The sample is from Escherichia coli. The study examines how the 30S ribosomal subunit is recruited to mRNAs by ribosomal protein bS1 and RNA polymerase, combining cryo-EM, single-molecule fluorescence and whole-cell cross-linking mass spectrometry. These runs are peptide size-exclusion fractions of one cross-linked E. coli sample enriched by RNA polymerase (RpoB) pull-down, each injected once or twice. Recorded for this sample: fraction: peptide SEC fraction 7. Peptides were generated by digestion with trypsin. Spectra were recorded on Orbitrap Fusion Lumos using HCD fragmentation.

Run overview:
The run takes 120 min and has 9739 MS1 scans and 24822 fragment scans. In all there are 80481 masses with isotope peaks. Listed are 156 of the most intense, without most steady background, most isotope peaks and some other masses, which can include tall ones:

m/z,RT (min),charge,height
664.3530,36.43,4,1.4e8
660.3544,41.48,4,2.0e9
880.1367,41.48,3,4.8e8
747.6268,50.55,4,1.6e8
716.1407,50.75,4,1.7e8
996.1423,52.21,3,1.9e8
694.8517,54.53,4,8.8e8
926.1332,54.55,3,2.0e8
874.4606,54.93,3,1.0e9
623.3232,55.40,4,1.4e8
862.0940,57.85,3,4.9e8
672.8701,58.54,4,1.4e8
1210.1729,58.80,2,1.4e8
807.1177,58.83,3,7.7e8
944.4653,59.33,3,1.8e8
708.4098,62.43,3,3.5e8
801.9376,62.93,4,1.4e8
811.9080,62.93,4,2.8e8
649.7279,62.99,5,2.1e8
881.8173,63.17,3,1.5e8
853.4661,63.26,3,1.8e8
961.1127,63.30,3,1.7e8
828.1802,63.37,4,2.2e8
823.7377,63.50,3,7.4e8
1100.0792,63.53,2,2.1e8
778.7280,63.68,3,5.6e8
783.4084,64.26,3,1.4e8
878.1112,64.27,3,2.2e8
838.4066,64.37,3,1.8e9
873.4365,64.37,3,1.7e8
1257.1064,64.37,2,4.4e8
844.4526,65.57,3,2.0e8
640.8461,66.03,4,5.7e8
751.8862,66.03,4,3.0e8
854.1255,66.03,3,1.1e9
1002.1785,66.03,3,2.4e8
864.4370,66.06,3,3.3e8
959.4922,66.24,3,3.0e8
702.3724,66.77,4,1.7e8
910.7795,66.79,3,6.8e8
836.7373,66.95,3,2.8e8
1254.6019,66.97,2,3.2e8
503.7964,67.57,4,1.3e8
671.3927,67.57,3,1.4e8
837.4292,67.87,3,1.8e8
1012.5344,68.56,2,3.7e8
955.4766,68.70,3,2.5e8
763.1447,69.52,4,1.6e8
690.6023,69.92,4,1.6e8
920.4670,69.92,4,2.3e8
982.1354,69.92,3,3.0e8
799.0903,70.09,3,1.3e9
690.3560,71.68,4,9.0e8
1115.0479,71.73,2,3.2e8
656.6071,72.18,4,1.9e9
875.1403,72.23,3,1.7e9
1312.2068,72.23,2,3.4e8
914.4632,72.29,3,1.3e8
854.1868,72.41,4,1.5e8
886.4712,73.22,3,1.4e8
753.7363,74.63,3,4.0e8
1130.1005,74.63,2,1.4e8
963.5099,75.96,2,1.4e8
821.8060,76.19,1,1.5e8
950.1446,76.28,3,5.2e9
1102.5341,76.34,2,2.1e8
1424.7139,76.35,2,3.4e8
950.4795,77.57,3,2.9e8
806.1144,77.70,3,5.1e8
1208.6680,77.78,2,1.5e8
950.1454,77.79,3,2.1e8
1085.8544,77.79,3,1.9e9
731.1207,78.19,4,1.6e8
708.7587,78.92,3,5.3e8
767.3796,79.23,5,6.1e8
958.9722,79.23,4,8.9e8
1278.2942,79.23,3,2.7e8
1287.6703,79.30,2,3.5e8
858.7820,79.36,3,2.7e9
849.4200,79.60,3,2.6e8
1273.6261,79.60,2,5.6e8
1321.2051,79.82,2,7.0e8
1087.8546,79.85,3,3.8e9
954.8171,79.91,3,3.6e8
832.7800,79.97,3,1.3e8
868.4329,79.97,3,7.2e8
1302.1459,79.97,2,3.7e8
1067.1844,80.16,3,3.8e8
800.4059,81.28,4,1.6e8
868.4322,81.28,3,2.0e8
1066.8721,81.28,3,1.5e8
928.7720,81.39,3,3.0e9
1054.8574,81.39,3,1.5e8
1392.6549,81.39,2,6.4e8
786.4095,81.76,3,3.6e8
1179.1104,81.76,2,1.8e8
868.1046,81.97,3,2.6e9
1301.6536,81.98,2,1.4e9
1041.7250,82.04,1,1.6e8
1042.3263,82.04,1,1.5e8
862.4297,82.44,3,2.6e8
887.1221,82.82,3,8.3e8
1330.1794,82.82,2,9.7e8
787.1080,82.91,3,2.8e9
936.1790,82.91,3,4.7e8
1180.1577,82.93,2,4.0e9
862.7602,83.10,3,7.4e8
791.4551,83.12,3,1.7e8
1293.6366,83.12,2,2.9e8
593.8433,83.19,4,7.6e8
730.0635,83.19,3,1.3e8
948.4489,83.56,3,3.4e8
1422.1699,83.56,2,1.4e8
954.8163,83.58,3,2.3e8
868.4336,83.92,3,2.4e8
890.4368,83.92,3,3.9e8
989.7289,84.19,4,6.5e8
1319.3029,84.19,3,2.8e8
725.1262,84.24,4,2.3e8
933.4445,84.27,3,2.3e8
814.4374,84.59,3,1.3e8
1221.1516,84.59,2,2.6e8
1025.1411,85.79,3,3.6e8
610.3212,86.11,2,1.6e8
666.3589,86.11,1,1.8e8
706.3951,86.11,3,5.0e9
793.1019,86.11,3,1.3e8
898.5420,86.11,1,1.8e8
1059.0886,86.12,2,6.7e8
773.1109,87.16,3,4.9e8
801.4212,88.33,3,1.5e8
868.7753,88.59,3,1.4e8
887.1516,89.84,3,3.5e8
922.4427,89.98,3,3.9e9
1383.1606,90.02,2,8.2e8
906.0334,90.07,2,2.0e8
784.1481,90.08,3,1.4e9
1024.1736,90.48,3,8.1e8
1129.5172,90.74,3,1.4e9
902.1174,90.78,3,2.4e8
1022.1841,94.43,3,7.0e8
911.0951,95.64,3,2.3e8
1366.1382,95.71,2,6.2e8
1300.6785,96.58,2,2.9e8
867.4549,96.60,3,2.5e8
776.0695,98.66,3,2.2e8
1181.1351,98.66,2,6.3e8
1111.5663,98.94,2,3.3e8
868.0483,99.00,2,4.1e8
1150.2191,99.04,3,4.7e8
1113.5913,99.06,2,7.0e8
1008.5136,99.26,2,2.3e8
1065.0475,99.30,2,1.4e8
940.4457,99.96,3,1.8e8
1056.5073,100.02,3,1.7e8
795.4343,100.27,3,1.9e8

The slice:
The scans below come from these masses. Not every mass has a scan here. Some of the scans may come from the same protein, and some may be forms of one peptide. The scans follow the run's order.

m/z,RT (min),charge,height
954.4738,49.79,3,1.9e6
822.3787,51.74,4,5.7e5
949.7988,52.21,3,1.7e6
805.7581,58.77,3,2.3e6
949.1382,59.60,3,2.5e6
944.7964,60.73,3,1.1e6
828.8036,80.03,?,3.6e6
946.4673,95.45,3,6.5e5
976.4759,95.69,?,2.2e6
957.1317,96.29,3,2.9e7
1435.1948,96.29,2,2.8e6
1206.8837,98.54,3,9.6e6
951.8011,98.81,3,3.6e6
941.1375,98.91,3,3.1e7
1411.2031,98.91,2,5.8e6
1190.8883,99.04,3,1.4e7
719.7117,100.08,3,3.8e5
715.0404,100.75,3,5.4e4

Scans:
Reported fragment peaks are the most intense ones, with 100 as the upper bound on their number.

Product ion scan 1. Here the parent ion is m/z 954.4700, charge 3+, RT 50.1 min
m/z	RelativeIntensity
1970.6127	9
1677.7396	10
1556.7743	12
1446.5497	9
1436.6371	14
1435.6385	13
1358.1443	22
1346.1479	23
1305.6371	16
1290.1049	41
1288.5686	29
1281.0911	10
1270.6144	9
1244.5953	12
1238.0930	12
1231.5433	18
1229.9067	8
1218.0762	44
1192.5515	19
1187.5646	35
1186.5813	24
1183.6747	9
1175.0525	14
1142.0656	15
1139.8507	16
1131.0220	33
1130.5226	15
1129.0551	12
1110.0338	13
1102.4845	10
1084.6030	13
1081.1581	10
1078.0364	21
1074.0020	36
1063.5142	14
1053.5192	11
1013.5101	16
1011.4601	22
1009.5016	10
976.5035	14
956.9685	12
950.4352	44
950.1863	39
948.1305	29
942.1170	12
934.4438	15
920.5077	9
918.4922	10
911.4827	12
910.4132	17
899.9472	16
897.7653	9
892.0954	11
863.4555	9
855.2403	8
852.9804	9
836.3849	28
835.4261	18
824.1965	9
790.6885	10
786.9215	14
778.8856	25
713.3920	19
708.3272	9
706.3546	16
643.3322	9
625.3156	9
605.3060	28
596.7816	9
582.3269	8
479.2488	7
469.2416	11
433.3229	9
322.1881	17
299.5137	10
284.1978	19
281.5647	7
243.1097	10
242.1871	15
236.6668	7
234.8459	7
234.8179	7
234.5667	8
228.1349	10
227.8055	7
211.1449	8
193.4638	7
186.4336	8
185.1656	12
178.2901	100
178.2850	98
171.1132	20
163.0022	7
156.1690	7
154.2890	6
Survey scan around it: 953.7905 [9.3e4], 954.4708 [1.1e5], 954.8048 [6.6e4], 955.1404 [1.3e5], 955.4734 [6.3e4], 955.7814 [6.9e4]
Assignment: AVIE[+14.0157]SENSAERDQLLENLQEGM[+15.9949]EVK
Probability correct: 0.85
Other contenders: something else, probability 0.15
Assigned peaks:
708.3272 → y6+
836.3849 → y7+
1063.5142 → y9+
1192.5515 → y10+
596.7816 → y10++
1305.6371 → y11+
1009.5016 → y17++
1110.0338 → y19++
1218.0762 → y21++
1346.1479 → y23++
897.7653 → y23+++
171.1132 → b2+
284.1978 → b3+
643.3322 → b6+
1556.7743 → b14+
778.8856 → b14++
835.4261 → b15++
899.9472 → b16++
956.9685 → b17++
1013.5101 → b18++
1142.0656 → b20++
1358.1443 → b24++
1078.0364 → y19-CH4SO++
1281.0911 → y22-NH3++
625.3156 → b6-H2O+

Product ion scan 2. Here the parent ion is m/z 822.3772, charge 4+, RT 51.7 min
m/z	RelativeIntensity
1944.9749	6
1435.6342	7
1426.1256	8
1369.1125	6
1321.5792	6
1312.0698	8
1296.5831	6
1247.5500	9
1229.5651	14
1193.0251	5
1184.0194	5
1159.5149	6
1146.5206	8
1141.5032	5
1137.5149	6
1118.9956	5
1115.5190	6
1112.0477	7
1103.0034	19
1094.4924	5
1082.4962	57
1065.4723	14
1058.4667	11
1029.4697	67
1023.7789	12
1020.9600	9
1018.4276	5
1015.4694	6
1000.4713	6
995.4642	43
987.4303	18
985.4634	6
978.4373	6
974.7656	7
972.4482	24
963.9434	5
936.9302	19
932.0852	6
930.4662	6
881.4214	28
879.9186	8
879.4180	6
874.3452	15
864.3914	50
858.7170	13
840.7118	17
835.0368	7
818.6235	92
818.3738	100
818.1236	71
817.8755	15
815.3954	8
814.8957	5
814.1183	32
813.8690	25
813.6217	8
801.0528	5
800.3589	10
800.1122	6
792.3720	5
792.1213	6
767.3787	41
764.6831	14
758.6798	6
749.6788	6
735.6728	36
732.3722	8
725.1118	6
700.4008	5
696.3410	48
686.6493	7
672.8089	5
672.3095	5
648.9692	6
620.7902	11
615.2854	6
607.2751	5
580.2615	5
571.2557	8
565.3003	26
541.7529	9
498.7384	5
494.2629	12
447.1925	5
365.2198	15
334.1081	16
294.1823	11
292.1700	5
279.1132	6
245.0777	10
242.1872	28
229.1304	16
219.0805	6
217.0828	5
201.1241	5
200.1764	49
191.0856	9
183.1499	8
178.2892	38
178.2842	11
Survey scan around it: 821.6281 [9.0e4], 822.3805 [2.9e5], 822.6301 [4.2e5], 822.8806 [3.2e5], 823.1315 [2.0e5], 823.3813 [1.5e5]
Assignment: DEADEKDAIATVNKQEDANFSNNAMAEAFK
Probability correct: 0.99
Assigned peaks:
294.1823 → y2+
365.2198 → y3+
494.2629 → y4+
565.3003 → y5+
696.3410 → y6+
767.3787 → y7+
881.4214 → y8+
995.4642 → y9+
1082.4962 → y10+
541.7529 → y10++
1229.5651 → y11+
615.2854 → y11++
672.3095 → y12++
245.0777 → b2+
874.3452 → b8+
987.4303 → b9+
1058.4667 → b10+
1159.5149 → b11+
580.2615 → b11++
814.8957 → b15++
879.4180 → b16++
936.9302 → b17++
972.4482 → b18++
1029.4697 → b19++
686.6493 → b19+++
1103.0034 → b20++
735.6728 → b20+++
1146.5206 → b21++
764.6831 → b21+++
840.7118 → b23+++
864.3914 → b24+++
974.7656 → b27+++
978.4373 → y9-NH3+
1065.4723 → y10-NH3+
1141.5032 → b11-H2O+
571.2557 → b11-H2O++
620.7902 → b12-H2O++
963.9434 → b18-NH3++
1020.9600 → b19-NH3++
1094.4924 → b20-NH3++
1137.5149 → b21-H2O++
217.0828 → a2+
817.8755 → precursor-H2O++++
818.1236 → precursor-NH3++++
201.1241 → int TV
672.8089 → y12++ M+1
815.3954 → b15++ M+1
818.3738 → precursor-NH3++++ M+1
818.6235 → precursor-NH3++++ M+2
879.9186 → b16++ M+1

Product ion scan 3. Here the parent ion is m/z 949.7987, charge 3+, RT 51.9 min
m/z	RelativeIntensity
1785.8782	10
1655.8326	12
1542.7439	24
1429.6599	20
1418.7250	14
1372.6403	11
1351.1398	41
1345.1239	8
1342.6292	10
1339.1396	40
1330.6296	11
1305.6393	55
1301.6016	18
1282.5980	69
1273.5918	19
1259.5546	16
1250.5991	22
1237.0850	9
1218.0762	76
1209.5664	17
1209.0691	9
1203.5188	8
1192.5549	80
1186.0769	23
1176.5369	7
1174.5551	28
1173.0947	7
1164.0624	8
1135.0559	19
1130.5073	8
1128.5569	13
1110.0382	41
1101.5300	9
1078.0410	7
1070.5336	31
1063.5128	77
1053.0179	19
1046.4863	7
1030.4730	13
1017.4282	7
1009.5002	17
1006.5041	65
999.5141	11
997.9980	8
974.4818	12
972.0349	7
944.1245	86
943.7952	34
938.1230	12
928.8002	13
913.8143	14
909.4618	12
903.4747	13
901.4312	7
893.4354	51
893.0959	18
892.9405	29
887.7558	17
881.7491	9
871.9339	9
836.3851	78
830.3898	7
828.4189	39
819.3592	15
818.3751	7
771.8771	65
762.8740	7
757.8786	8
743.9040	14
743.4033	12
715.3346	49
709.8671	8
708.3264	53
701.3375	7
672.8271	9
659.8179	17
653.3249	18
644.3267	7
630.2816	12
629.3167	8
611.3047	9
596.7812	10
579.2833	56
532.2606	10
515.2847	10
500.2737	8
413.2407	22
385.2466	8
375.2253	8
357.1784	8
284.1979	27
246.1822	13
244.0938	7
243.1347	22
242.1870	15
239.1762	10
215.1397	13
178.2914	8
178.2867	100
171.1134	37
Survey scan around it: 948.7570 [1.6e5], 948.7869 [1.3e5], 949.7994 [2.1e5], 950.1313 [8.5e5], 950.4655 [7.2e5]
Compared with scan 1, this peptide measures about 14.01 Da lighter. The peaks in common include scan 1's y7+, y9+, y10+, y10++, y11+, y17++, y19++ and y21++. Moved by the same mass, divided by the ion's charge: that scan's b6+ to 629.3167, b14+ to 1542.7439, b14++ to 771.8771, b15++ to 828.4189, b16++ to 892.9405.
Assignment: AVIESENSAERDQLLENLQEGM[+15.9949]EVK
Probability correct: 0.99
Assigned peaks:
246.1822 → y2+
375.2253 → y3+
579.2833 → y5+
708.3264 → y6+
836.3851 → y7+
1063.5128 → y9+
532.2606 → y9++
1192.5549 → y10+
596.7812 → y10++
1305.6393 → y11+
653.3249 → y11++
1418.7250 → y12+
709.8671 → y12++
909.4618 → y15++
1009.5002 → y17++
1053.0179 → y18++
1110.0382 → y19++
1174.5551 → y20++
1218.0762 → y21++
1282.5980 → y22++
1339.1396 → y23++
893.0959 → y23+++
171.1134 → b2+
284.1979 → b3+
413.2407 → b4+
500.2737 → b5+
629.3167 → b6+
830.3898 → b8+
901.4312 → b9+
1030.4730 → b10+
1301.6016 → b12+
1429.6599 → b13+
715.3346 → b13++
1542.7439 → b14+
771.8771 → b14++
1655.8326 → b15+
828.4189 → b15++
892.9405 → b16++
1006.5041 → b18++
1070.5336 → b19++
1135.0559 → b20++
1237.0850 → b22++
1351.1398 → b24++
515.2847 → y5-CH4SO+
644.3267 → y6-CH4SO+
818.3751 → y7-H2O+
819.3592 → y7-NH3+
999.5141 → y9-CH4SO+
1046.4863 → y9-NH3+
1128.5569 → y10-CH4SO+
1078.0410 → y19-CH4SO++
1101.5300 → y19-NH3++
1186.0769 → y21-CH4SO++
1209.0691 → y21-H2O++
1209.5664 → y21-NH3++
1250.5991 → y22-CH4SO++
1273.5918 → y22-H2O++
1330.6296 → y23-NH3++
611.3047 → b6-H2O+
762.8740 → b14-H2O++
997.9980 → b18-NH3++
1342.6292 → b24-NH3++
385.2466 → a4+
943.7952 → precursor-H2O+++
944.1245 → precursor-NH3+++
215.1397 → int IE-CO
243.1347 → int IE
244.0938 → int EN
357.1784 → int DQL
893.4354 → y23+++ M+1

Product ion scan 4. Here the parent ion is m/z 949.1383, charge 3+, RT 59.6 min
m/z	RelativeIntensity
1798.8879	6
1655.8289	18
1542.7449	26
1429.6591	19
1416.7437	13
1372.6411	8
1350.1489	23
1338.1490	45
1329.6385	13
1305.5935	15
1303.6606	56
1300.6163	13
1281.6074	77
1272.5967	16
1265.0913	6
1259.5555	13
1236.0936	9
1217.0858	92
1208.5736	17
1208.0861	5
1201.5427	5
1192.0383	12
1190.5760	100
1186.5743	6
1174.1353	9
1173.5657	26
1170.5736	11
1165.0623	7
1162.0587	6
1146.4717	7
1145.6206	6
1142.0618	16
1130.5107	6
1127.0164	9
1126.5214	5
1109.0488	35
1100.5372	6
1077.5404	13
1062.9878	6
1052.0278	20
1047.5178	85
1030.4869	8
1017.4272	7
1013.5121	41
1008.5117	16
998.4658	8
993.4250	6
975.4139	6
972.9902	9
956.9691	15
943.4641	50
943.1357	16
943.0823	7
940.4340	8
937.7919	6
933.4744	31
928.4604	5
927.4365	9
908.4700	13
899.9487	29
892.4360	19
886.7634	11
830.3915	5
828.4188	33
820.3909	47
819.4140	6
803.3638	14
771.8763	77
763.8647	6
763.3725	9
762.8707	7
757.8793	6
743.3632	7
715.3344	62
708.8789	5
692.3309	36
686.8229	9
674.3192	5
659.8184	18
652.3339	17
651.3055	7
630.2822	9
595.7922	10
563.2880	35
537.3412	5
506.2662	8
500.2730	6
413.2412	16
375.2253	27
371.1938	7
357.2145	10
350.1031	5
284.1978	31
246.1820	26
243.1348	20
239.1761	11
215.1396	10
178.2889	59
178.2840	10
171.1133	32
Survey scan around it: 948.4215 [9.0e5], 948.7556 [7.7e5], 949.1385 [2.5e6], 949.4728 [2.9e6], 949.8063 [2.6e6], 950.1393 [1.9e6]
Relative to scan 1, this peptide measures about 16.00 Da lighter. Shared peaks include that scan's b2+, b3+, b16++, b17++, b18++ and b20++. Moved by the same mass, divided by the ion's charge: that scan's b24++ to 1350.1489, y6+ to 692.3309, y7+ to 820.3909, y9+ to 1047.5178, y23++ to 1338.1490.
Assignment: AVIESENSAERDQLLE[+14.0157]NLQEGMEVK
Probability correct: 0.90
Assigned peaks:
246.1820 → y2+
375.2253 → y3+
506.2662 → y4+
563.2880 → y5+
692.3309 → y6+
820.3909 → y7+
933.4744 → y8+
1047.5178 → y9+
1190.5760 → y10+
595.7922 → y10++
1303.6606 → y11+
652.3339 → y11++
1416.7437 → y12+
708.8789 → y12++
908.4700 → y15++
972.9902 → y16++
1008.5117 → y17++
1052.0278 → y18++
1109.0488 → y19++
1173.5657 → y20++
1217.0858 → y21++
1281.6074 → y22++
1338.1490 → y23++
892.4360 → y23+++
171.1133 → b2+
284.1978 → b3+
413.2412 → b4+
500.2730 → b5+
743.3632 → b7+
830.3915 → b8+
1186.5743 → b11+
651.3055 → b12++
1429.6591 → b13+
715.3344 → b13++
1542.7449 → b14+
771.8763 → b14++
1655.8289 → b15+
828.4188 → b15++
1798.8879 → b16+
899.9487 → b16++
956.9691 → b17++
1013.5121 → b18++
1077.5404 → b19++
1142.0618 → b20++
1170.5736 → b21++
1236.0936 → b22++
1300.6163 → b23++
1350.1489 → b24++
357.2145 → y3-H2O+
674.3192 → y6-H2O+
803.3638 → y7-NH3+
1100.5372 → y19-NH3++
1165.0623 → y20-NH3++
1208.0861 → y21-H2O++
1208.5736 → y21-NH3++
1272.5967 → y22-H2O++
1329.6385 → y23-NH3++
762.8707 → b14-H2O++
819.4140 → b15-H2O++
1162.0587 → b21-NH3++
943.1357 → precursor-H2O+++
943.4641 → precursor-NH3+++
215.1396 → int IE-CO
243.1348 → int IE
371.1938 → int LE[+14.0157]N
763.3725 → b14-H2O++ M+1

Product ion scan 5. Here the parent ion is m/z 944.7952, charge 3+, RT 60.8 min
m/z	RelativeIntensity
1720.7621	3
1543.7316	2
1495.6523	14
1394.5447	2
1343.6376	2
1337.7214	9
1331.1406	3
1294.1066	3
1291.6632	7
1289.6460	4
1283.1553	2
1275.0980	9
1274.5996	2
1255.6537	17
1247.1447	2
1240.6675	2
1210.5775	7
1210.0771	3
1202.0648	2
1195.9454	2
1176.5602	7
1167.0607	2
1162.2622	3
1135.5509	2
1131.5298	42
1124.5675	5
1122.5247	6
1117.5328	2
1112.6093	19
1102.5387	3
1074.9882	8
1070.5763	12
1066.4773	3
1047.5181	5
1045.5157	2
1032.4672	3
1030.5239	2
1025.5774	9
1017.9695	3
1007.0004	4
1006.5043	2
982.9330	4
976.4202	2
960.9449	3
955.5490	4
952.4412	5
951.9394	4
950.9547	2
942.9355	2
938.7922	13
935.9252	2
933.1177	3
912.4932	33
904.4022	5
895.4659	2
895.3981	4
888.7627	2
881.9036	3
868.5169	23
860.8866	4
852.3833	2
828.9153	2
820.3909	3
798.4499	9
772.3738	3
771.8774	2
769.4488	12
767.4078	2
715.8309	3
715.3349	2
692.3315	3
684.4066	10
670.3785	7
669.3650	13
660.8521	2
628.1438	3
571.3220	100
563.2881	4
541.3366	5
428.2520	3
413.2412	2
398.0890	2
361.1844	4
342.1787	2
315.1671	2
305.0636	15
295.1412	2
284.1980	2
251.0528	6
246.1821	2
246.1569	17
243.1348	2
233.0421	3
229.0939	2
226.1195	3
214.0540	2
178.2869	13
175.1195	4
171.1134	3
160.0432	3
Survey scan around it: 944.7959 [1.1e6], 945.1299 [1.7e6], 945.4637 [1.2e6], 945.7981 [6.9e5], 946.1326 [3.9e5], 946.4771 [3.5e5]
Against scan 4, this peptide measures about 13.03 Da lighter. The peaks in common include scan 4's b2+, b3+, b4+, y2+, y5+, y6+, y7+ and y9+. Moved by the same mass, divided by the ion's charge: scan 4's b18++ to 1007.0004, b20++ to 1135.5509, b23++ to 1294.1066, b24++ to 1343.6376, y18++ to 1045.5157.
Assignment: AVIESENSAERDQ[+0.9840]LLENLQEGMEVK
Probability correct: 0.55
Other contenders: AVIESEN[+0.9840]SAERDQLLENLQEGMEVK, probability 0.25; something else, probability 0.20
Assigned peaks (top candidate):
246.1821 → y2+
563.2881 → y5+
692.3315 → y6+
820.3909 → y7+
1047.5181 → y9+
1176.5602 → y10+
1289.6460 → y11+
1045.5157 → y18++
1102.5387 → y19++
1167.0607 → y20++
1210.5775 → y21++
1275.0980 → y22++
171.1134 → b2+
284.1980 → b3+
413.2412 → b4+
715.8309 → b13++
1543.7316 → b14+
772.3738 → b14++
828.9153 → b15++
1007.0004 → b18++
1135.5509 → b20++
1294.1066 → b23++
1343.6376 → b24++
1202.0648 → y21-NH3++
938.7922 → precursor-H2O+++

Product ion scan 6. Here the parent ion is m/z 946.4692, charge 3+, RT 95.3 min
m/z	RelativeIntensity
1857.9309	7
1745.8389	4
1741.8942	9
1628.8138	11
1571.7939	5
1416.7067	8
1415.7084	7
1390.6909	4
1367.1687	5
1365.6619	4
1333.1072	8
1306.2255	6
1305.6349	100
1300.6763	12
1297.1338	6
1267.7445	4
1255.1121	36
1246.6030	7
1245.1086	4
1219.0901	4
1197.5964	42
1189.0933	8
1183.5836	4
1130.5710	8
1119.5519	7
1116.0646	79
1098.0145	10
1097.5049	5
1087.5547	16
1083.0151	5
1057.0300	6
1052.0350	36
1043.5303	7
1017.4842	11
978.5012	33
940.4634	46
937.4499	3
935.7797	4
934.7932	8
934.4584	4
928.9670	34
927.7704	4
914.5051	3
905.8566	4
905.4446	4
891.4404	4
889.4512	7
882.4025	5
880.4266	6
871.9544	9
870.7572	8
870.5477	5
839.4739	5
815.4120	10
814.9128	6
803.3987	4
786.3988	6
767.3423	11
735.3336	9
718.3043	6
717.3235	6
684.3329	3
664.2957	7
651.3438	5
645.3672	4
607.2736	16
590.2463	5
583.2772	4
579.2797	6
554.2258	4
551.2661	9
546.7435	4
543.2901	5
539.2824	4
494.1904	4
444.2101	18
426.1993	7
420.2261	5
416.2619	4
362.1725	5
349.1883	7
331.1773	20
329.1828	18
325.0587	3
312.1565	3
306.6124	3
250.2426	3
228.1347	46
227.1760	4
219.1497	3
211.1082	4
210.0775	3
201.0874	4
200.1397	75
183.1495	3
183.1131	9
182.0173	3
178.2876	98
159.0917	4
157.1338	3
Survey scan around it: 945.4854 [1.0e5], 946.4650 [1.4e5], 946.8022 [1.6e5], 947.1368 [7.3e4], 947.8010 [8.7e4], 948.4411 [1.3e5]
Assignment: NLTDYGAFVDLGGVDGLLHITDMAW[+15.9949]K
Probability correct: 0.95
Assigned peaks:
349.1883 → y2+
420.2261 → y3+
551.2661 → y4+
767.3423 → y6+
880.4266 → y7+
1017.4842 → y8+
1130.5710 → y9+
1300.6763 → y11+
1415.7084 → y12+
1571.7939 → y14+
786.3988 → y14++
1628.8138 → y15+
814.9128 → y15++
1741.8942 → y16+
928.9670 → y17++
978.5012 → y18++
1052.0350 → y19++
1087.5547 → y20++
1116.0646 → y21++
1197.5964 → y22++
1255.1121 → y23++
1305.6349 → y24++
870.7572 → y24+++
228.1347 → b2+
329.1828 → b3+
444.2101 → b4+
607.2736 → b5+
664.2957 → b6+
735.3336 → b7+
882.4025 → b8+
1245.1086 → b24++
331.1773 → y2-H2O+
1043.5303 → y19-NH3++
1189.0933 → y22-NH3++
1246.6030 → y23-NH3++
211.1082 → b2-NH3+
312.1565 → b3-NH3+
426.1993 → b4-H2O+
590.2463 → b5-NH3+
717.3235 → b7-H2O+
718.3043 → b7-NH3+
200.1397 → a2+
579.2797 → a5+
940.4634 → precursor-H2O+++
227.1760 → int LL
362.1725 → int FVD
159.0917 → imm W
815.4120 → y15++ M+1
1416.7067 → y12+ M+1

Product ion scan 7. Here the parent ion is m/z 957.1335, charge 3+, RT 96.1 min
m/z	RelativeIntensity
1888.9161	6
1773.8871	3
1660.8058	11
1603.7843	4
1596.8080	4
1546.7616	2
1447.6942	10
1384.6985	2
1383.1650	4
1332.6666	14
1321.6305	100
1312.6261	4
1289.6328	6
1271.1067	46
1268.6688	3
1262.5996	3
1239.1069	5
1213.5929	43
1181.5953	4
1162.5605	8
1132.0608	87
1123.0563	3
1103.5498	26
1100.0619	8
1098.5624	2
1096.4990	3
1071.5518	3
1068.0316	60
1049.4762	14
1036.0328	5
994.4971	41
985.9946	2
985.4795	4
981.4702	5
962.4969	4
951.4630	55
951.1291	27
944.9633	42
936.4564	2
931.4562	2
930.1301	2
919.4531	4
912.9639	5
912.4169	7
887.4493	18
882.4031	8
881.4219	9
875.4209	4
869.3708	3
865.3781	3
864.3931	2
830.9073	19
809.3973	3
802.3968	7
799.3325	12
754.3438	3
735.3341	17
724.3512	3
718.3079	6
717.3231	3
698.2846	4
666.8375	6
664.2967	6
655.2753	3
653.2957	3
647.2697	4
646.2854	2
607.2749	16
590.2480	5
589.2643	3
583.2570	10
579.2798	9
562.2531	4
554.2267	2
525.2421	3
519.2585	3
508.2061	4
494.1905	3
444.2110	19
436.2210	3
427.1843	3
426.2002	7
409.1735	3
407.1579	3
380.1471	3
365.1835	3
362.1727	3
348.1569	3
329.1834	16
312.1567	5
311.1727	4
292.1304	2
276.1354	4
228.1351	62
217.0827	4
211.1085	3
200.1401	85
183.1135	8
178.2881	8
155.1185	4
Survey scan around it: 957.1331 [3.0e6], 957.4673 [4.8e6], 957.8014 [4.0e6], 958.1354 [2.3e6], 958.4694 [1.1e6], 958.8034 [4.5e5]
Relative to scan 6, this peptide measures about 31.99 Da heavier. Recurring here: scan 6's b2+, b3+, b4+, b5+, b6+, b7+ and b8+. Shifted by that mass: that scan's y4+ to 583.2570, y6+ to 799.3325, y7+ to 912.4169, y8+ to 1049.4762, y9+ to 1162.5605.
Assignment: NLTDYGAFVDLGGVDGLLHITDM[+15.9949]AW[+31.9898]K
Probability correct: 0.90
Assigned peaks:
365.1835 → y2+
436.2210 → y3+
583.2570 → y4+
292.1304 → y4++
698.2846 → y5+
799.3325 → y6+
912.4169 → y7+
1049.4762 → y8+
525.2421 → y8++
1162.5605 → y9+
1332.6666 → y11+
666.8375 → y11++
1447.6942 → y12+
724.3512 → y12++
1546.7616 → y13+
1603.7843 → y14+
802.3968 → y14++
1660.8058 → y15+
830.9073 → y15++
1773.8871 → y16+
887.4493 → y16++
1888.9161 → y17+
944.9633 → y17++
994.4971 → y18++
1068.0316 → y19++
1103.5498 → y20++
1132.0608 → y21++
1213.5929 → y22++
1271.1067 → y23++
1321.6305 → y24++
881.4219 → y24+++
228.1351 → b2+
329.1834 → b3+
444.2110 → b4+
607.2749 → b5+
664.2967 → b6+
735.3341 → b7+
882.4031 → b8+
981.4702 → b9+
1096.4990 → b10+
1036.0328 → b20++
348.1569 → y2-NH3+
519.2585 → y4-CH4SO+
985.4795 → y8-CH4SO+
1098.5624 → y9-CH4SO+
1268.6688 → y11-CH4SO+
1596.8080 → y15-CH4SO+
912.9639 → y17-CH4SO++
936.4564 → y17-NH3++
962.4969 → y18-CH4SO++
1071.5518 → y20-CH4SO++
1100.0619 → y21-CH4SO++
1123.0563 → y21-H2O++
1181.5953 → y22-CH4SO++
1239.1069 → y23-CH4SO++
1262.5996 → y23-NH3++
1289.6328 → y24-CH4SO++
1312.6261 → y24-H2O++
211.1085 → b2-NH3+
311.1727 → b3-H2O+
312.1567 → b3-NH3+
426.2002 → b4-H2O+
427.1843 → b4-NH3+
589.2643 → b5-H2O+
590.2480 → b5-NH3+
646.2854 → b6-H2O+
647.2697 → b6-NH3+
717.3231 → b7-H2O+
718.3079 → b7-NH3+
864.3931 → b8-H2O+
865.3781 → b8-NH3+
200.1401 → a2+
579.2798 → a5+
951.1291 → precursor-H2O+++
951.4630 → precursor-NH3+++
217.0827 → int TD
276.1354 → int GAF
362.1727 → int FVD
380.1471 → int TDY
407.1579 → int DYGA

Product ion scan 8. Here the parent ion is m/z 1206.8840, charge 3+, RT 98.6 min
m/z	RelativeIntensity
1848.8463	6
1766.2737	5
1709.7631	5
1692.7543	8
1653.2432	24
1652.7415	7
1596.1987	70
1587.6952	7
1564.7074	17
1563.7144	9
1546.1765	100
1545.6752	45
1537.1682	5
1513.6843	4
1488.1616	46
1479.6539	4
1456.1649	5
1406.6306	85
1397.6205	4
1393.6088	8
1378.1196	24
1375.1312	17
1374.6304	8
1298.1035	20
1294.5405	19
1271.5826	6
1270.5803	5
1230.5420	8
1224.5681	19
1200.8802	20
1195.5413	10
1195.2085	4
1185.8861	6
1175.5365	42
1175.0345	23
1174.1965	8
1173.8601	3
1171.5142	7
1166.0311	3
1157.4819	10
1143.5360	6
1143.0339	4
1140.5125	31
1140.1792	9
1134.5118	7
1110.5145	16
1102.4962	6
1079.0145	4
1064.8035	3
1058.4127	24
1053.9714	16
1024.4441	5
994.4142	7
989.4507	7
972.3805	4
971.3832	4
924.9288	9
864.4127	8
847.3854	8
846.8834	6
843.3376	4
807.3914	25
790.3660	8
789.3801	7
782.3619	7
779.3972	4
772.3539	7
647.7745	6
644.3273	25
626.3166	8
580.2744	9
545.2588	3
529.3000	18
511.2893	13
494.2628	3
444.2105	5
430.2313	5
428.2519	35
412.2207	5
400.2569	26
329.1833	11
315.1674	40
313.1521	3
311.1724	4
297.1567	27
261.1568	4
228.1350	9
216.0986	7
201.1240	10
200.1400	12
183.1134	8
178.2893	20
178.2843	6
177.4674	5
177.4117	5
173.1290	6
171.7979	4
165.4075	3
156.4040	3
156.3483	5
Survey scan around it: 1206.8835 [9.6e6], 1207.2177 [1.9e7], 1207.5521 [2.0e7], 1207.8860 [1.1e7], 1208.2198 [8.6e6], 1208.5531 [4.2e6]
Assignment: VTNLTDYGC[+57.0215]FVEIEEGVEGLVHVSEM[+15.9949]DW[+31.9898]TNK
Probability correct: 0.85
Other contenders: something else, probability 0.15
Assigned peaks:
261.1568 → y2+
580.2744 → y4+
971.3832 → y7+
1058.4127 → y8+
1157.4819 → y9+
1294.5405 → y10+
647.7745 → y10++
1393.6088 → y11+
1563.7144 → y13+
782.3619 → y13++
1692.7543 → y14+
846.8834 → y14++
1848.8463 → y16+
924.9288 → y16++
989.4507 → y17++
1053.9714 → y18++
1110.5145 → y19++
1175.0345 → y20++
1224.5681 → y21++
1298.1035 → y22++
1378.1196 → y23++
1406.6306 → y24++
1488.1616 → y25++
1545.6752 → y26++
1596.1987 → y27++
1652.7415 → y28++
1709.7631 → y29++
1140.1792 → y29+++
1173.8601 → y30+++
201.1240 → b2+
315.1674 → b3+
428.2519 → b4+
529.3000 → b5+
644.3273 → b6+
807.3914 → b7+
864.4127 → b8+
1024.4441 → b9+
1171.5142 → b10+
1270.5803 → b11+
994.4142 → y8-CH4SO+
1230.5420 → y10-CH4SO+
1143.0339 → y20-CH4SO++
1166.0311 → y20-H2O++
1374.6304 → y24-CH4SO++
1397.6205 → y24-H2O++
1456.1649 → y25-CH4SO++
1479.6539 → y25-NH3++
1513.6843 → y26-CH4SO++
1537.1682 → y26-NH3++
1587.6952 → y27-NH3++
183.1134 → b2-H2O+
297.1567 → b3-H2O+
511.2893 → b5-H2O+
626.3166 → b6-H2O+
789.3801 → b7-H2O+
790.3660 → b7-NH3+
847.3854 → b8-NH3+
173.1290 → a2+
400.2569 → a4+
779.3972 → a7+
1200.8802 → precursor-H2O+++
200.1400 → int NL-CO
216.0986 → int TN
228.1350 → int NL
311.1724 → int TNL-H2O
329.1833 → int TNL
430.2313 → int TNLT
444.2105 → int NLTD
972.3805 → y7+ M+1
1140.5125 → y29+++ M+1
1143.5360 → y20-CH4SO++ M+1
1174.1965 → y30+++ M+1
1175.5365 → y20++ M+1
1271.5826 → b11+ M+1
1375.1312 → y24-CH4SO++ M+1
1546.1765 → y26++ M+1
1653.2432 → y28++ M+1

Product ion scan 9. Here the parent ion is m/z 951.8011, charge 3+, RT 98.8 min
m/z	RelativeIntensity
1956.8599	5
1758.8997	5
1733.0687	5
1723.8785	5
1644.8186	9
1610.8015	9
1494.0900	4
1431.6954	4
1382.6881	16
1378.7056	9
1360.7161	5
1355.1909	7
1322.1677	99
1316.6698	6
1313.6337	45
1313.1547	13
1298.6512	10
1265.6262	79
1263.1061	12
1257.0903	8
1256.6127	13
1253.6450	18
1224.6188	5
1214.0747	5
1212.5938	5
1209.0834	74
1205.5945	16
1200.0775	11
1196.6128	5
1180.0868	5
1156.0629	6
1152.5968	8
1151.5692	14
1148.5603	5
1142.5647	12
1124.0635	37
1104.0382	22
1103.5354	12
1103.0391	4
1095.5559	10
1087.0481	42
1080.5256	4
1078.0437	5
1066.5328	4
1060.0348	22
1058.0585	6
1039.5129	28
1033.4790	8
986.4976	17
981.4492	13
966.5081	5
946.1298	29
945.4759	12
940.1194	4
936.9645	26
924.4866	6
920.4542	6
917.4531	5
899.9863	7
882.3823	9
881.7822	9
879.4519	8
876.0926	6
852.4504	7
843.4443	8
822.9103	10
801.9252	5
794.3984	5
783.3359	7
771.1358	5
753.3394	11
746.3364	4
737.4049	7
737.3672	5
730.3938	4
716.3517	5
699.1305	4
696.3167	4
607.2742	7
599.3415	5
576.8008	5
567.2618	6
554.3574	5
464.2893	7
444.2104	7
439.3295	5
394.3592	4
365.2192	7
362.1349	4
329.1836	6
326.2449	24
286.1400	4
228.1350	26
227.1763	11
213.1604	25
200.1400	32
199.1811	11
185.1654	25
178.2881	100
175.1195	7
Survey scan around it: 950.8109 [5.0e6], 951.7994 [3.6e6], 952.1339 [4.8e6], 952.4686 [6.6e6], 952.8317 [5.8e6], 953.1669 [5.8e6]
Relative to scan 7, the neutral mass is about 16.00 Da lighter. Recurring here: scan 7's b2+, b3+, b4+ and b5+. Shifted by that mass: that scan's y4+ to 567.2618, y6+ to 783.3359, y8+ to 1033.4790, y11+ to 1316.6698, y12+ to 1431.6954.
Assignment: NLTDYGAFVDLGGVDGLLHITDMAW[+31.9898]K
Probability correct: 0.60
Other contenders: NLTDYGAFVDLGGVDGLLHITDM[+31.9898]AWK, probability 0.25
Assigned peaks (top candidate):
567.2618 → y4+
783.3359 → y6+
1033.4790 → y8+
1316.6698 → y11+
1431.6954 → y12+
716.3517 → y12++
794.3984 → y14++
1644.8186 → y15+
822.9103 → y15++
879.4519 → y16++
936.9645 → y17++
986.4976 → y18++
1060.0348 → y19++
1095.5559 → y20++
1124.0635 → y21++
1205.5945 → y22++
1263.1061 → y23++
1313.6337 → y24++
876.0926 → y24+++
228.1350 → b2+
329.1836 → b3+
444.2104 → b4+
607.2742 → b5+
1298.6512 → y11-H2O+
1087.0481 → y20-NH3++
1078.0437 → b21-NH3++
200.1400 → a2+
946.1298 → precursor-NH3+++
286.1400 → int DLG

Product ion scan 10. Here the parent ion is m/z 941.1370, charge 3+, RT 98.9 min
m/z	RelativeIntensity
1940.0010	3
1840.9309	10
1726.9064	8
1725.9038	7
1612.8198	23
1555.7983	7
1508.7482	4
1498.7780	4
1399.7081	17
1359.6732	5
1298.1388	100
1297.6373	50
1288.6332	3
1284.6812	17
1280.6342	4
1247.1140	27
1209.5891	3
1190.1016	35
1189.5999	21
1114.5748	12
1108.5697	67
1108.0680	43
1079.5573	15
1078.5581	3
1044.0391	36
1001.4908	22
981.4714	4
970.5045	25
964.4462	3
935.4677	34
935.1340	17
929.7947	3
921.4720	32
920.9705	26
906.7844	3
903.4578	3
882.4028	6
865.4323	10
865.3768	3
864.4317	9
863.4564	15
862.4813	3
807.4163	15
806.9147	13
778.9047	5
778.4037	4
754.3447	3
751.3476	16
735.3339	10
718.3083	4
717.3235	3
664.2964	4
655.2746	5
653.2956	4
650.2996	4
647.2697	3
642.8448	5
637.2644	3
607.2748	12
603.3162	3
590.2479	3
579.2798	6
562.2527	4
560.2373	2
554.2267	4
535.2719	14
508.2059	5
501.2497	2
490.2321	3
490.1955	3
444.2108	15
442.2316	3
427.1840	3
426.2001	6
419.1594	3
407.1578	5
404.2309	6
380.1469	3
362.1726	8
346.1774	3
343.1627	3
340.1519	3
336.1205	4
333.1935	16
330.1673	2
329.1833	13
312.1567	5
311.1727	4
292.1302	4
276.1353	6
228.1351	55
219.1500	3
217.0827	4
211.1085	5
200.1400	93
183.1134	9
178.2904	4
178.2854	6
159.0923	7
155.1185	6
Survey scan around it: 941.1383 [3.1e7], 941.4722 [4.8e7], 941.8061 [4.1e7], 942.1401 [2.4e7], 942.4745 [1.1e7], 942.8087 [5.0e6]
Against scan 6, the neutral mass is about 16.00 Da lighter. The peaks in common include scan 6's b2+, b3+, b4+, b5+, b6+, b7+ and b8+. Shifted by that mass: scan 6's y2+ to 333.1935, y3+ to 404.2309, y4+ to 535.2719, y6+ to 751.3476, y7+ to 864.4317.
Assignment: NLTDYGAFVDLGGVDGLLHITDMAWK
Probability correct: 0.99
Assigned peaks:
333.1935 → y2+
404.2309 → y3+
535.2719 → y4+
650.2996 → y5+
751.3476 → y6+
864.4317 → y7+
1001.4908 → y8+
501.2497 → y8++
1114.5748 → y9+
1284.6812 → y11+
642.8448 → y11++
1399.7081 → y12+
1498.7780 → y13+
1555.7983 → y14+
778.4037 → y14++
1612.8198 → y15+
806.9147 → y15++
1725.9038 → y16+
863.4564 → y16++
1840.9309 → y17+
920.9705 → y17++
1940.0010 → y18+
970.5045 → y18++
1044.0391 → y19++
1079.5573 → y20++
1108.0680 → y21++
1189.5999 → y22++
1247.1140 → y23++
1297.6373 → y24++
865.4323 → y24+++
228.1351 → b2+
329.1833 → b3+
444.2108 → b4+
607.2748 → b5+
664.2964 → b6+
735.3339 → b7+
882.4028 → b8+
981.4714 → b9+
1209.5891 → b11+
1288.6332 → y24-H2O++
211.1085 → b2-NH3+
311.1727 → b3-H2O+
312.1567 → b3-NH3+
426.2001 → b4-H2O+
427.1840 → b4-NH3+
590.2479 → b5-NH3+
647.2697 → b6-NH3+
717.3235 → b7-H2O+
718.3083 → b7-NH3+
865.3768 → b8-NH3+
964.4462 → b9-NH3+
200.1400 → a2+
579.2798 → a5+
935.1340 → precursor-H2O+++
935.4677 → precursor-NH3+++
217.0827 → int TD
276.1353 → int GAF
292.1302 → int YGA
330.1673 → int LTD
336.1205 → int DYG
343.1627 → int DLGG
362.1726 → int FVD
380.1469 → int TDY
407.1578 → int DYGA
419.1594 → int TDMA
159.0923 → imm W
778.9047 → y14++ M+1
807.4163 → y15++ M+1
921.4720 → y17++ M+1
1108.5697 → y21++ M+1
1190.1016 → y22++ M+1
1298.1388 → y24++ M+1
1726.9064 → y16+ M+1

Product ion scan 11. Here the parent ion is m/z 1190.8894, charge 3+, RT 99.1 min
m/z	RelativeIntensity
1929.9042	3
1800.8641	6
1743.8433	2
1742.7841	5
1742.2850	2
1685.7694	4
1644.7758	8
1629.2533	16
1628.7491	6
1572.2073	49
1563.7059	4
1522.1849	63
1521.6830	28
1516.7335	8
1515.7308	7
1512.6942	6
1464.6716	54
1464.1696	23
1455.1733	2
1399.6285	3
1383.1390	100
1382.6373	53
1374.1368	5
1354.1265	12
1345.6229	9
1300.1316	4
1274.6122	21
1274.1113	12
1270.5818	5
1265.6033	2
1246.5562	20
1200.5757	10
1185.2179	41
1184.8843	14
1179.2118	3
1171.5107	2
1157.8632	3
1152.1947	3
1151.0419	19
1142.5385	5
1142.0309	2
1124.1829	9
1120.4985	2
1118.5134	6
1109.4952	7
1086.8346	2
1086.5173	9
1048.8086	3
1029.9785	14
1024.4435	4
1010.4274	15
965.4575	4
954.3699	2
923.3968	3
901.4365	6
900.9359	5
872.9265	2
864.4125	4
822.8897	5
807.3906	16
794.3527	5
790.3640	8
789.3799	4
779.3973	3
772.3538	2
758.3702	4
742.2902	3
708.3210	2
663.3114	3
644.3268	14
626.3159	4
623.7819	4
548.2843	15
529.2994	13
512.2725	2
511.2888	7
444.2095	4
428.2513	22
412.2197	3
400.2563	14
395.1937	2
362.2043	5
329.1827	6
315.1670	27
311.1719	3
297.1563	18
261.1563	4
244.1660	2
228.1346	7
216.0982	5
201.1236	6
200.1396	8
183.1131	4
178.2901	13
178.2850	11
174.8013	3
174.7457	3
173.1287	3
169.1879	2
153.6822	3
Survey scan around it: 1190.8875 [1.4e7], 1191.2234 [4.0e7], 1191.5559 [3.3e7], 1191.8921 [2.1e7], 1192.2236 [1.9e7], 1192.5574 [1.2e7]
Compared with scan 8, this peptide measures about 47.98 Da lighter. Recurring here: scan 8's b5+, b6+, b7+, b8+, b9+, b10+, b11+ and y2+. Shifted by that mass, divided by the ion's charge: scan 8's y7+ to 923.3968, y8+ to 1010.4274, y9+ to 1109.4952, y10+ to 1246.5562, y10++ to 623.7819.
Assignment: VTNLTDYGC[+57.0215]FVEIEEGVEGLVHVSEMDWTNK
Probability correct: 0.99
Assigned peaks:
261.1563 → y2+
362.2043 → y3+
548.2843 → y4+
663.3114 → y5+
794.3527 → y6+
923.3968 → y7+
1010.4274 → y8+
1109.4952 → y9+
1246.5562 → y10+
623.7819 → y10++
1345.6229 → y11+
1515.7308 → y13+
758.3702 → y13++
1644.7758 → y14+
822.8897 → y14++
1743.8433 → y15+
1800.8641 → y16+
900.9359 → y16++
1929.9042 → y17+
965.4575 → y17++
1029.9785 → y18++
1086.5173 → y19++
1151.0419 → y20++
1200.5757 → y21++
1274.1113 → y22++
1354.1265 → y23++
1382.6373 → y24++
1464.1696 → y25++
1521.6830 → y26++
1572.2073 → y27++
1628.7491 → y28++
1685.7694 → y29++
1124.1829 → y29+++
1157.8632 → y30+++
201.1236 → b2+
315.1670 → b3+
428.2513 → b4+
529.2994 → b5+
644.3268 → b6+
807.3906 → b7+
864.4125 → b8+
1024.4435 → b9+
1171.5107 → b10+
1270.5818 → b11+
1399.6285 → b12+
1142.0309 → y20-H2O++
1142.5385 → y20-NH3++
1265.6033 → y22-NH3++
1455.1733 → y25-H2O++
1563.7059 → y27-NH3++
183.1131 → b2-H2O+
297.1563 → b3-H2O+
511.2888 → b5-H2O+
512.2725 → b5-NH3+
626.3159 → b6-H2O+
789.3799 → b7-H2O+
790.3640 → b7-NH3+
173.1287 → a2+
400.2563 → a4+
779.3973 → a7+
1184.8843 → precursor-H2O+++
1185.2179 → precursor-NH3+++
200.1396 → int NL-CO
216.0982 → int TN
228.1346 → int NL
311.1719 → int TNL-H2O
329.1827 → int TNL
444.2095 → int NLTD
901.4365 → y16++ M+1
1274.6122 → y22++ M+1
1383.1390 → y24++ M+1
1464.6716 → y25++ M+1
1516.7335 → y13+ M+1
1522.1849 → y26++ M+1
1629.2533 → y28++ M+1

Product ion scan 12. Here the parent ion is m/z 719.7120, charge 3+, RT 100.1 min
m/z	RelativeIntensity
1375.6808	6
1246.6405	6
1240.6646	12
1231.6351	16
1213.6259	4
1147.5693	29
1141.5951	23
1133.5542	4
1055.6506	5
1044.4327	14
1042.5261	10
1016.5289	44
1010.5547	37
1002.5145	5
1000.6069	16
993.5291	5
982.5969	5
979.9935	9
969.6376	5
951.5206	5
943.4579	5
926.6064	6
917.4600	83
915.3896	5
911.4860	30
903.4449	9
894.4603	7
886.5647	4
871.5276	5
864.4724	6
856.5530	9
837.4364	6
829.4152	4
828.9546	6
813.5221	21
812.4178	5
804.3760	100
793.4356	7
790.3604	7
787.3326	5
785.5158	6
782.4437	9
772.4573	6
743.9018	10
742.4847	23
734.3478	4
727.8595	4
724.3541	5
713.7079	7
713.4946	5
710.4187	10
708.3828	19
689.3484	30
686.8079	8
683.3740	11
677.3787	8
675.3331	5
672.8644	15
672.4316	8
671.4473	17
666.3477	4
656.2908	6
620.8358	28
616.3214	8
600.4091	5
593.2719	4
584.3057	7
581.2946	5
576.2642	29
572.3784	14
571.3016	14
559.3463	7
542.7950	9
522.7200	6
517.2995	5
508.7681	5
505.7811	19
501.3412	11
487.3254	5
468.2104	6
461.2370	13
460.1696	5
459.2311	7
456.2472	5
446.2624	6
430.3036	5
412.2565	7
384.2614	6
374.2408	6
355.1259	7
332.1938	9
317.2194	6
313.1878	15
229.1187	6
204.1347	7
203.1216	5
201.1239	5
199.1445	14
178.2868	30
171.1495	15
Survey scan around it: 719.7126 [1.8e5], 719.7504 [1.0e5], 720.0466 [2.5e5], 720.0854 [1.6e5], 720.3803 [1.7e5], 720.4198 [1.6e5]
Assignment: VVNVGDVVEVMVLDIDE[+14.0157]E[+14.0157]R
Probability correct: 0.55
Other contenders: VVNVGDVVEVMVLDIDEE[+14.0157]R[+14.0157], probability 0.30; something else, probability 0.15
Assigned peaks (top candidate):
461.2370 → y3+
576.2642 → y4+
689.3484 → y5+
804.3760 → y6+
917.4600 → y7+
459.2311 → y7++
1016.5289 → y8+
508.7681 → y8++
1147.5693 → y9+
1246.6405 → y10+
1375.6808 → y11+
979.9935 → y17++
199.1445 → b2+
313.1878 → b3+
412.2565 → b4+
584.3057 → b6+
683.3740 → b7+
782.4437 → b8+
911.4860 → b9+
1010.5547 → b10+
1141.5951 → b11+
1240.6646 → b12+
666.3477 → b7-NH3+
894.4603 → b9-NH3+
993.5291 → b10-NH3+
171.1495 → a2+
384.2614 → a4+
713.7079 → precursor-H2O+++
201.1239 → int VE-CO
229.1187 → int VE

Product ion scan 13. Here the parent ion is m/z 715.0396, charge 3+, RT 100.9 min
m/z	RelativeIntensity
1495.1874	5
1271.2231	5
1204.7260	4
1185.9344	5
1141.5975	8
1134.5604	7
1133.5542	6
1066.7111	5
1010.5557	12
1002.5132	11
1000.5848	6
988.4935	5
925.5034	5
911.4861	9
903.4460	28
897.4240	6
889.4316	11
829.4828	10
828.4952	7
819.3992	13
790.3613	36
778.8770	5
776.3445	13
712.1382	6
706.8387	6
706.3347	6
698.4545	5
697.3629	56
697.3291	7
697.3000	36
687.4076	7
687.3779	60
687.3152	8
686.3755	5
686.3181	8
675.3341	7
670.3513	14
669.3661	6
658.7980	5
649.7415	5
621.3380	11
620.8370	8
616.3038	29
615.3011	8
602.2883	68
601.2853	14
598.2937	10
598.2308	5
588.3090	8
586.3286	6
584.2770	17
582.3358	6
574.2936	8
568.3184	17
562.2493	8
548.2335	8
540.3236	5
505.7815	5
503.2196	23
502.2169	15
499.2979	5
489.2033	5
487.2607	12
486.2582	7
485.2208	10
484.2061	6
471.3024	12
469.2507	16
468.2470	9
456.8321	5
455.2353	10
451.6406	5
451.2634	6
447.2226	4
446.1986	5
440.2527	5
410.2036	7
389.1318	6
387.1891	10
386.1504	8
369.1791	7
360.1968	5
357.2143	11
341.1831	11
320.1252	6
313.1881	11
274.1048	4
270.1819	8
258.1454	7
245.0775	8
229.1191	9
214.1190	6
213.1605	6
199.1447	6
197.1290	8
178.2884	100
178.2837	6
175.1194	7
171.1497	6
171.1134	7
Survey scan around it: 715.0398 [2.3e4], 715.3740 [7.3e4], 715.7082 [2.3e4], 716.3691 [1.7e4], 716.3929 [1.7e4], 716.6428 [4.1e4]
Assignment: VVNVGDVVEVMVLDIDE[+14.0157]ER
Probability correct: 0.20
Other contenders: VVNVGDVVEVMVLDIDEE[+14.0157]R, probability 0.20; something else, probability 0.60
Assigned peaks (top candidate):
175.1194 → y1+
447.2226 → y3+
562.2493 → y4+
675.3341 → y5+
790.3613 → y6+
903.4460 → y7+
1002.5132 → y8+
1133.5542 → y9+
199.1447 → b2+
313.1881 → b3+
911.4861 → b9+
1010.5557 → b10+
1141.5975 → b11+
451.2634 → b5-H2O+
171.1497 → a2+
1134.5604 → y9+ M+1

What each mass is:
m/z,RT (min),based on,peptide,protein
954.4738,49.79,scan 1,AVIE[+14.0157]SENSAERDQLLENLQEGM[+15.9949]EVK,rpsA
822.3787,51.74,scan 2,DEADEKDAIATVNKQEDANFSNNAMAEAFK,rpsA
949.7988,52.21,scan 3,AVIESENSAERDQLLENLQEGM[+15.9949]EVK,rpsA
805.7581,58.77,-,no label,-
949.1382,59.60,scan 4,AVIESENSAERDQLLE[+14.0157]NLQEGMEVK,rpsA
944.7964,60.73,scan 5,AVIESENSAERDQ[+0.9840]LLENLQEGMEVK (site uncertain),rpsA
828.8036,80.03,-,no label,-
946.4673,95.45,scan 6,NLTDYGAFVDLGGVDGLLHITDMAW[+15.9949]K,rpsA
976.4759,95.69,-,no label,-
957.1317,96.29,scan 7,NLTDYGAFVDLGGVDGLLHITDM[+15.9949]AW[+31.9898]K,rpsA
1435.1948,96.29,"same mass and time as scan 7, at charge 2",NLTDYGAFVDLGGVDGLLHITDM[+15.9949]AW[+31.9898]K,rpsA
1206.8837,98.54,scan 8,VTNLTDYGC[+57.0215]FVEIEEGVEGLVHVSEM[+15.9949]DW[+31.9898]TNK,rpsA
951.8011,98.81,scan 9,NLTDYGAFVDLGGVDGLLHITDMAW[+31.9898]K (site uncertain),rpsA
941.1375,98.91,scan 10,NLTDYGAFVDLGGVDGLLHITDMAWK,rpsA
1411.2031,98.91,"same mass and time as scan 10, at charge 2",NLTDYGAFVDLGGVDGLLHITDMAWK,rpsA
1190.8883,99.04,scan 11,VTNLTDYGC[+57.0215]FVEIEEGVEGLVHVSEMDWTNK,rpsA
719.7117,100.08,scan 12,VVNVGDVVEVMVLDIDE[+14.0157]E[+14.0157]R (site uncertain),rpsA
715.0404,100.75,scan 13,VVNVGDVVEVMVLDIDE[+14.0157]ER (only a guess),"rpsA, if the peptide is right"

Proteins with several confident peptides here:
- Scans 1, 2, 3, 4, 5, 6, 7, 8, 9, 10, 11 and 12: 5 peptides of Small ribosomal subunit protein bS1 (rpsA, P0AG69). These scans cover residues 172-196, 201-226, 284-314, 321-339 and 523-552 of its 557 residues. Scan 13 may belong here too.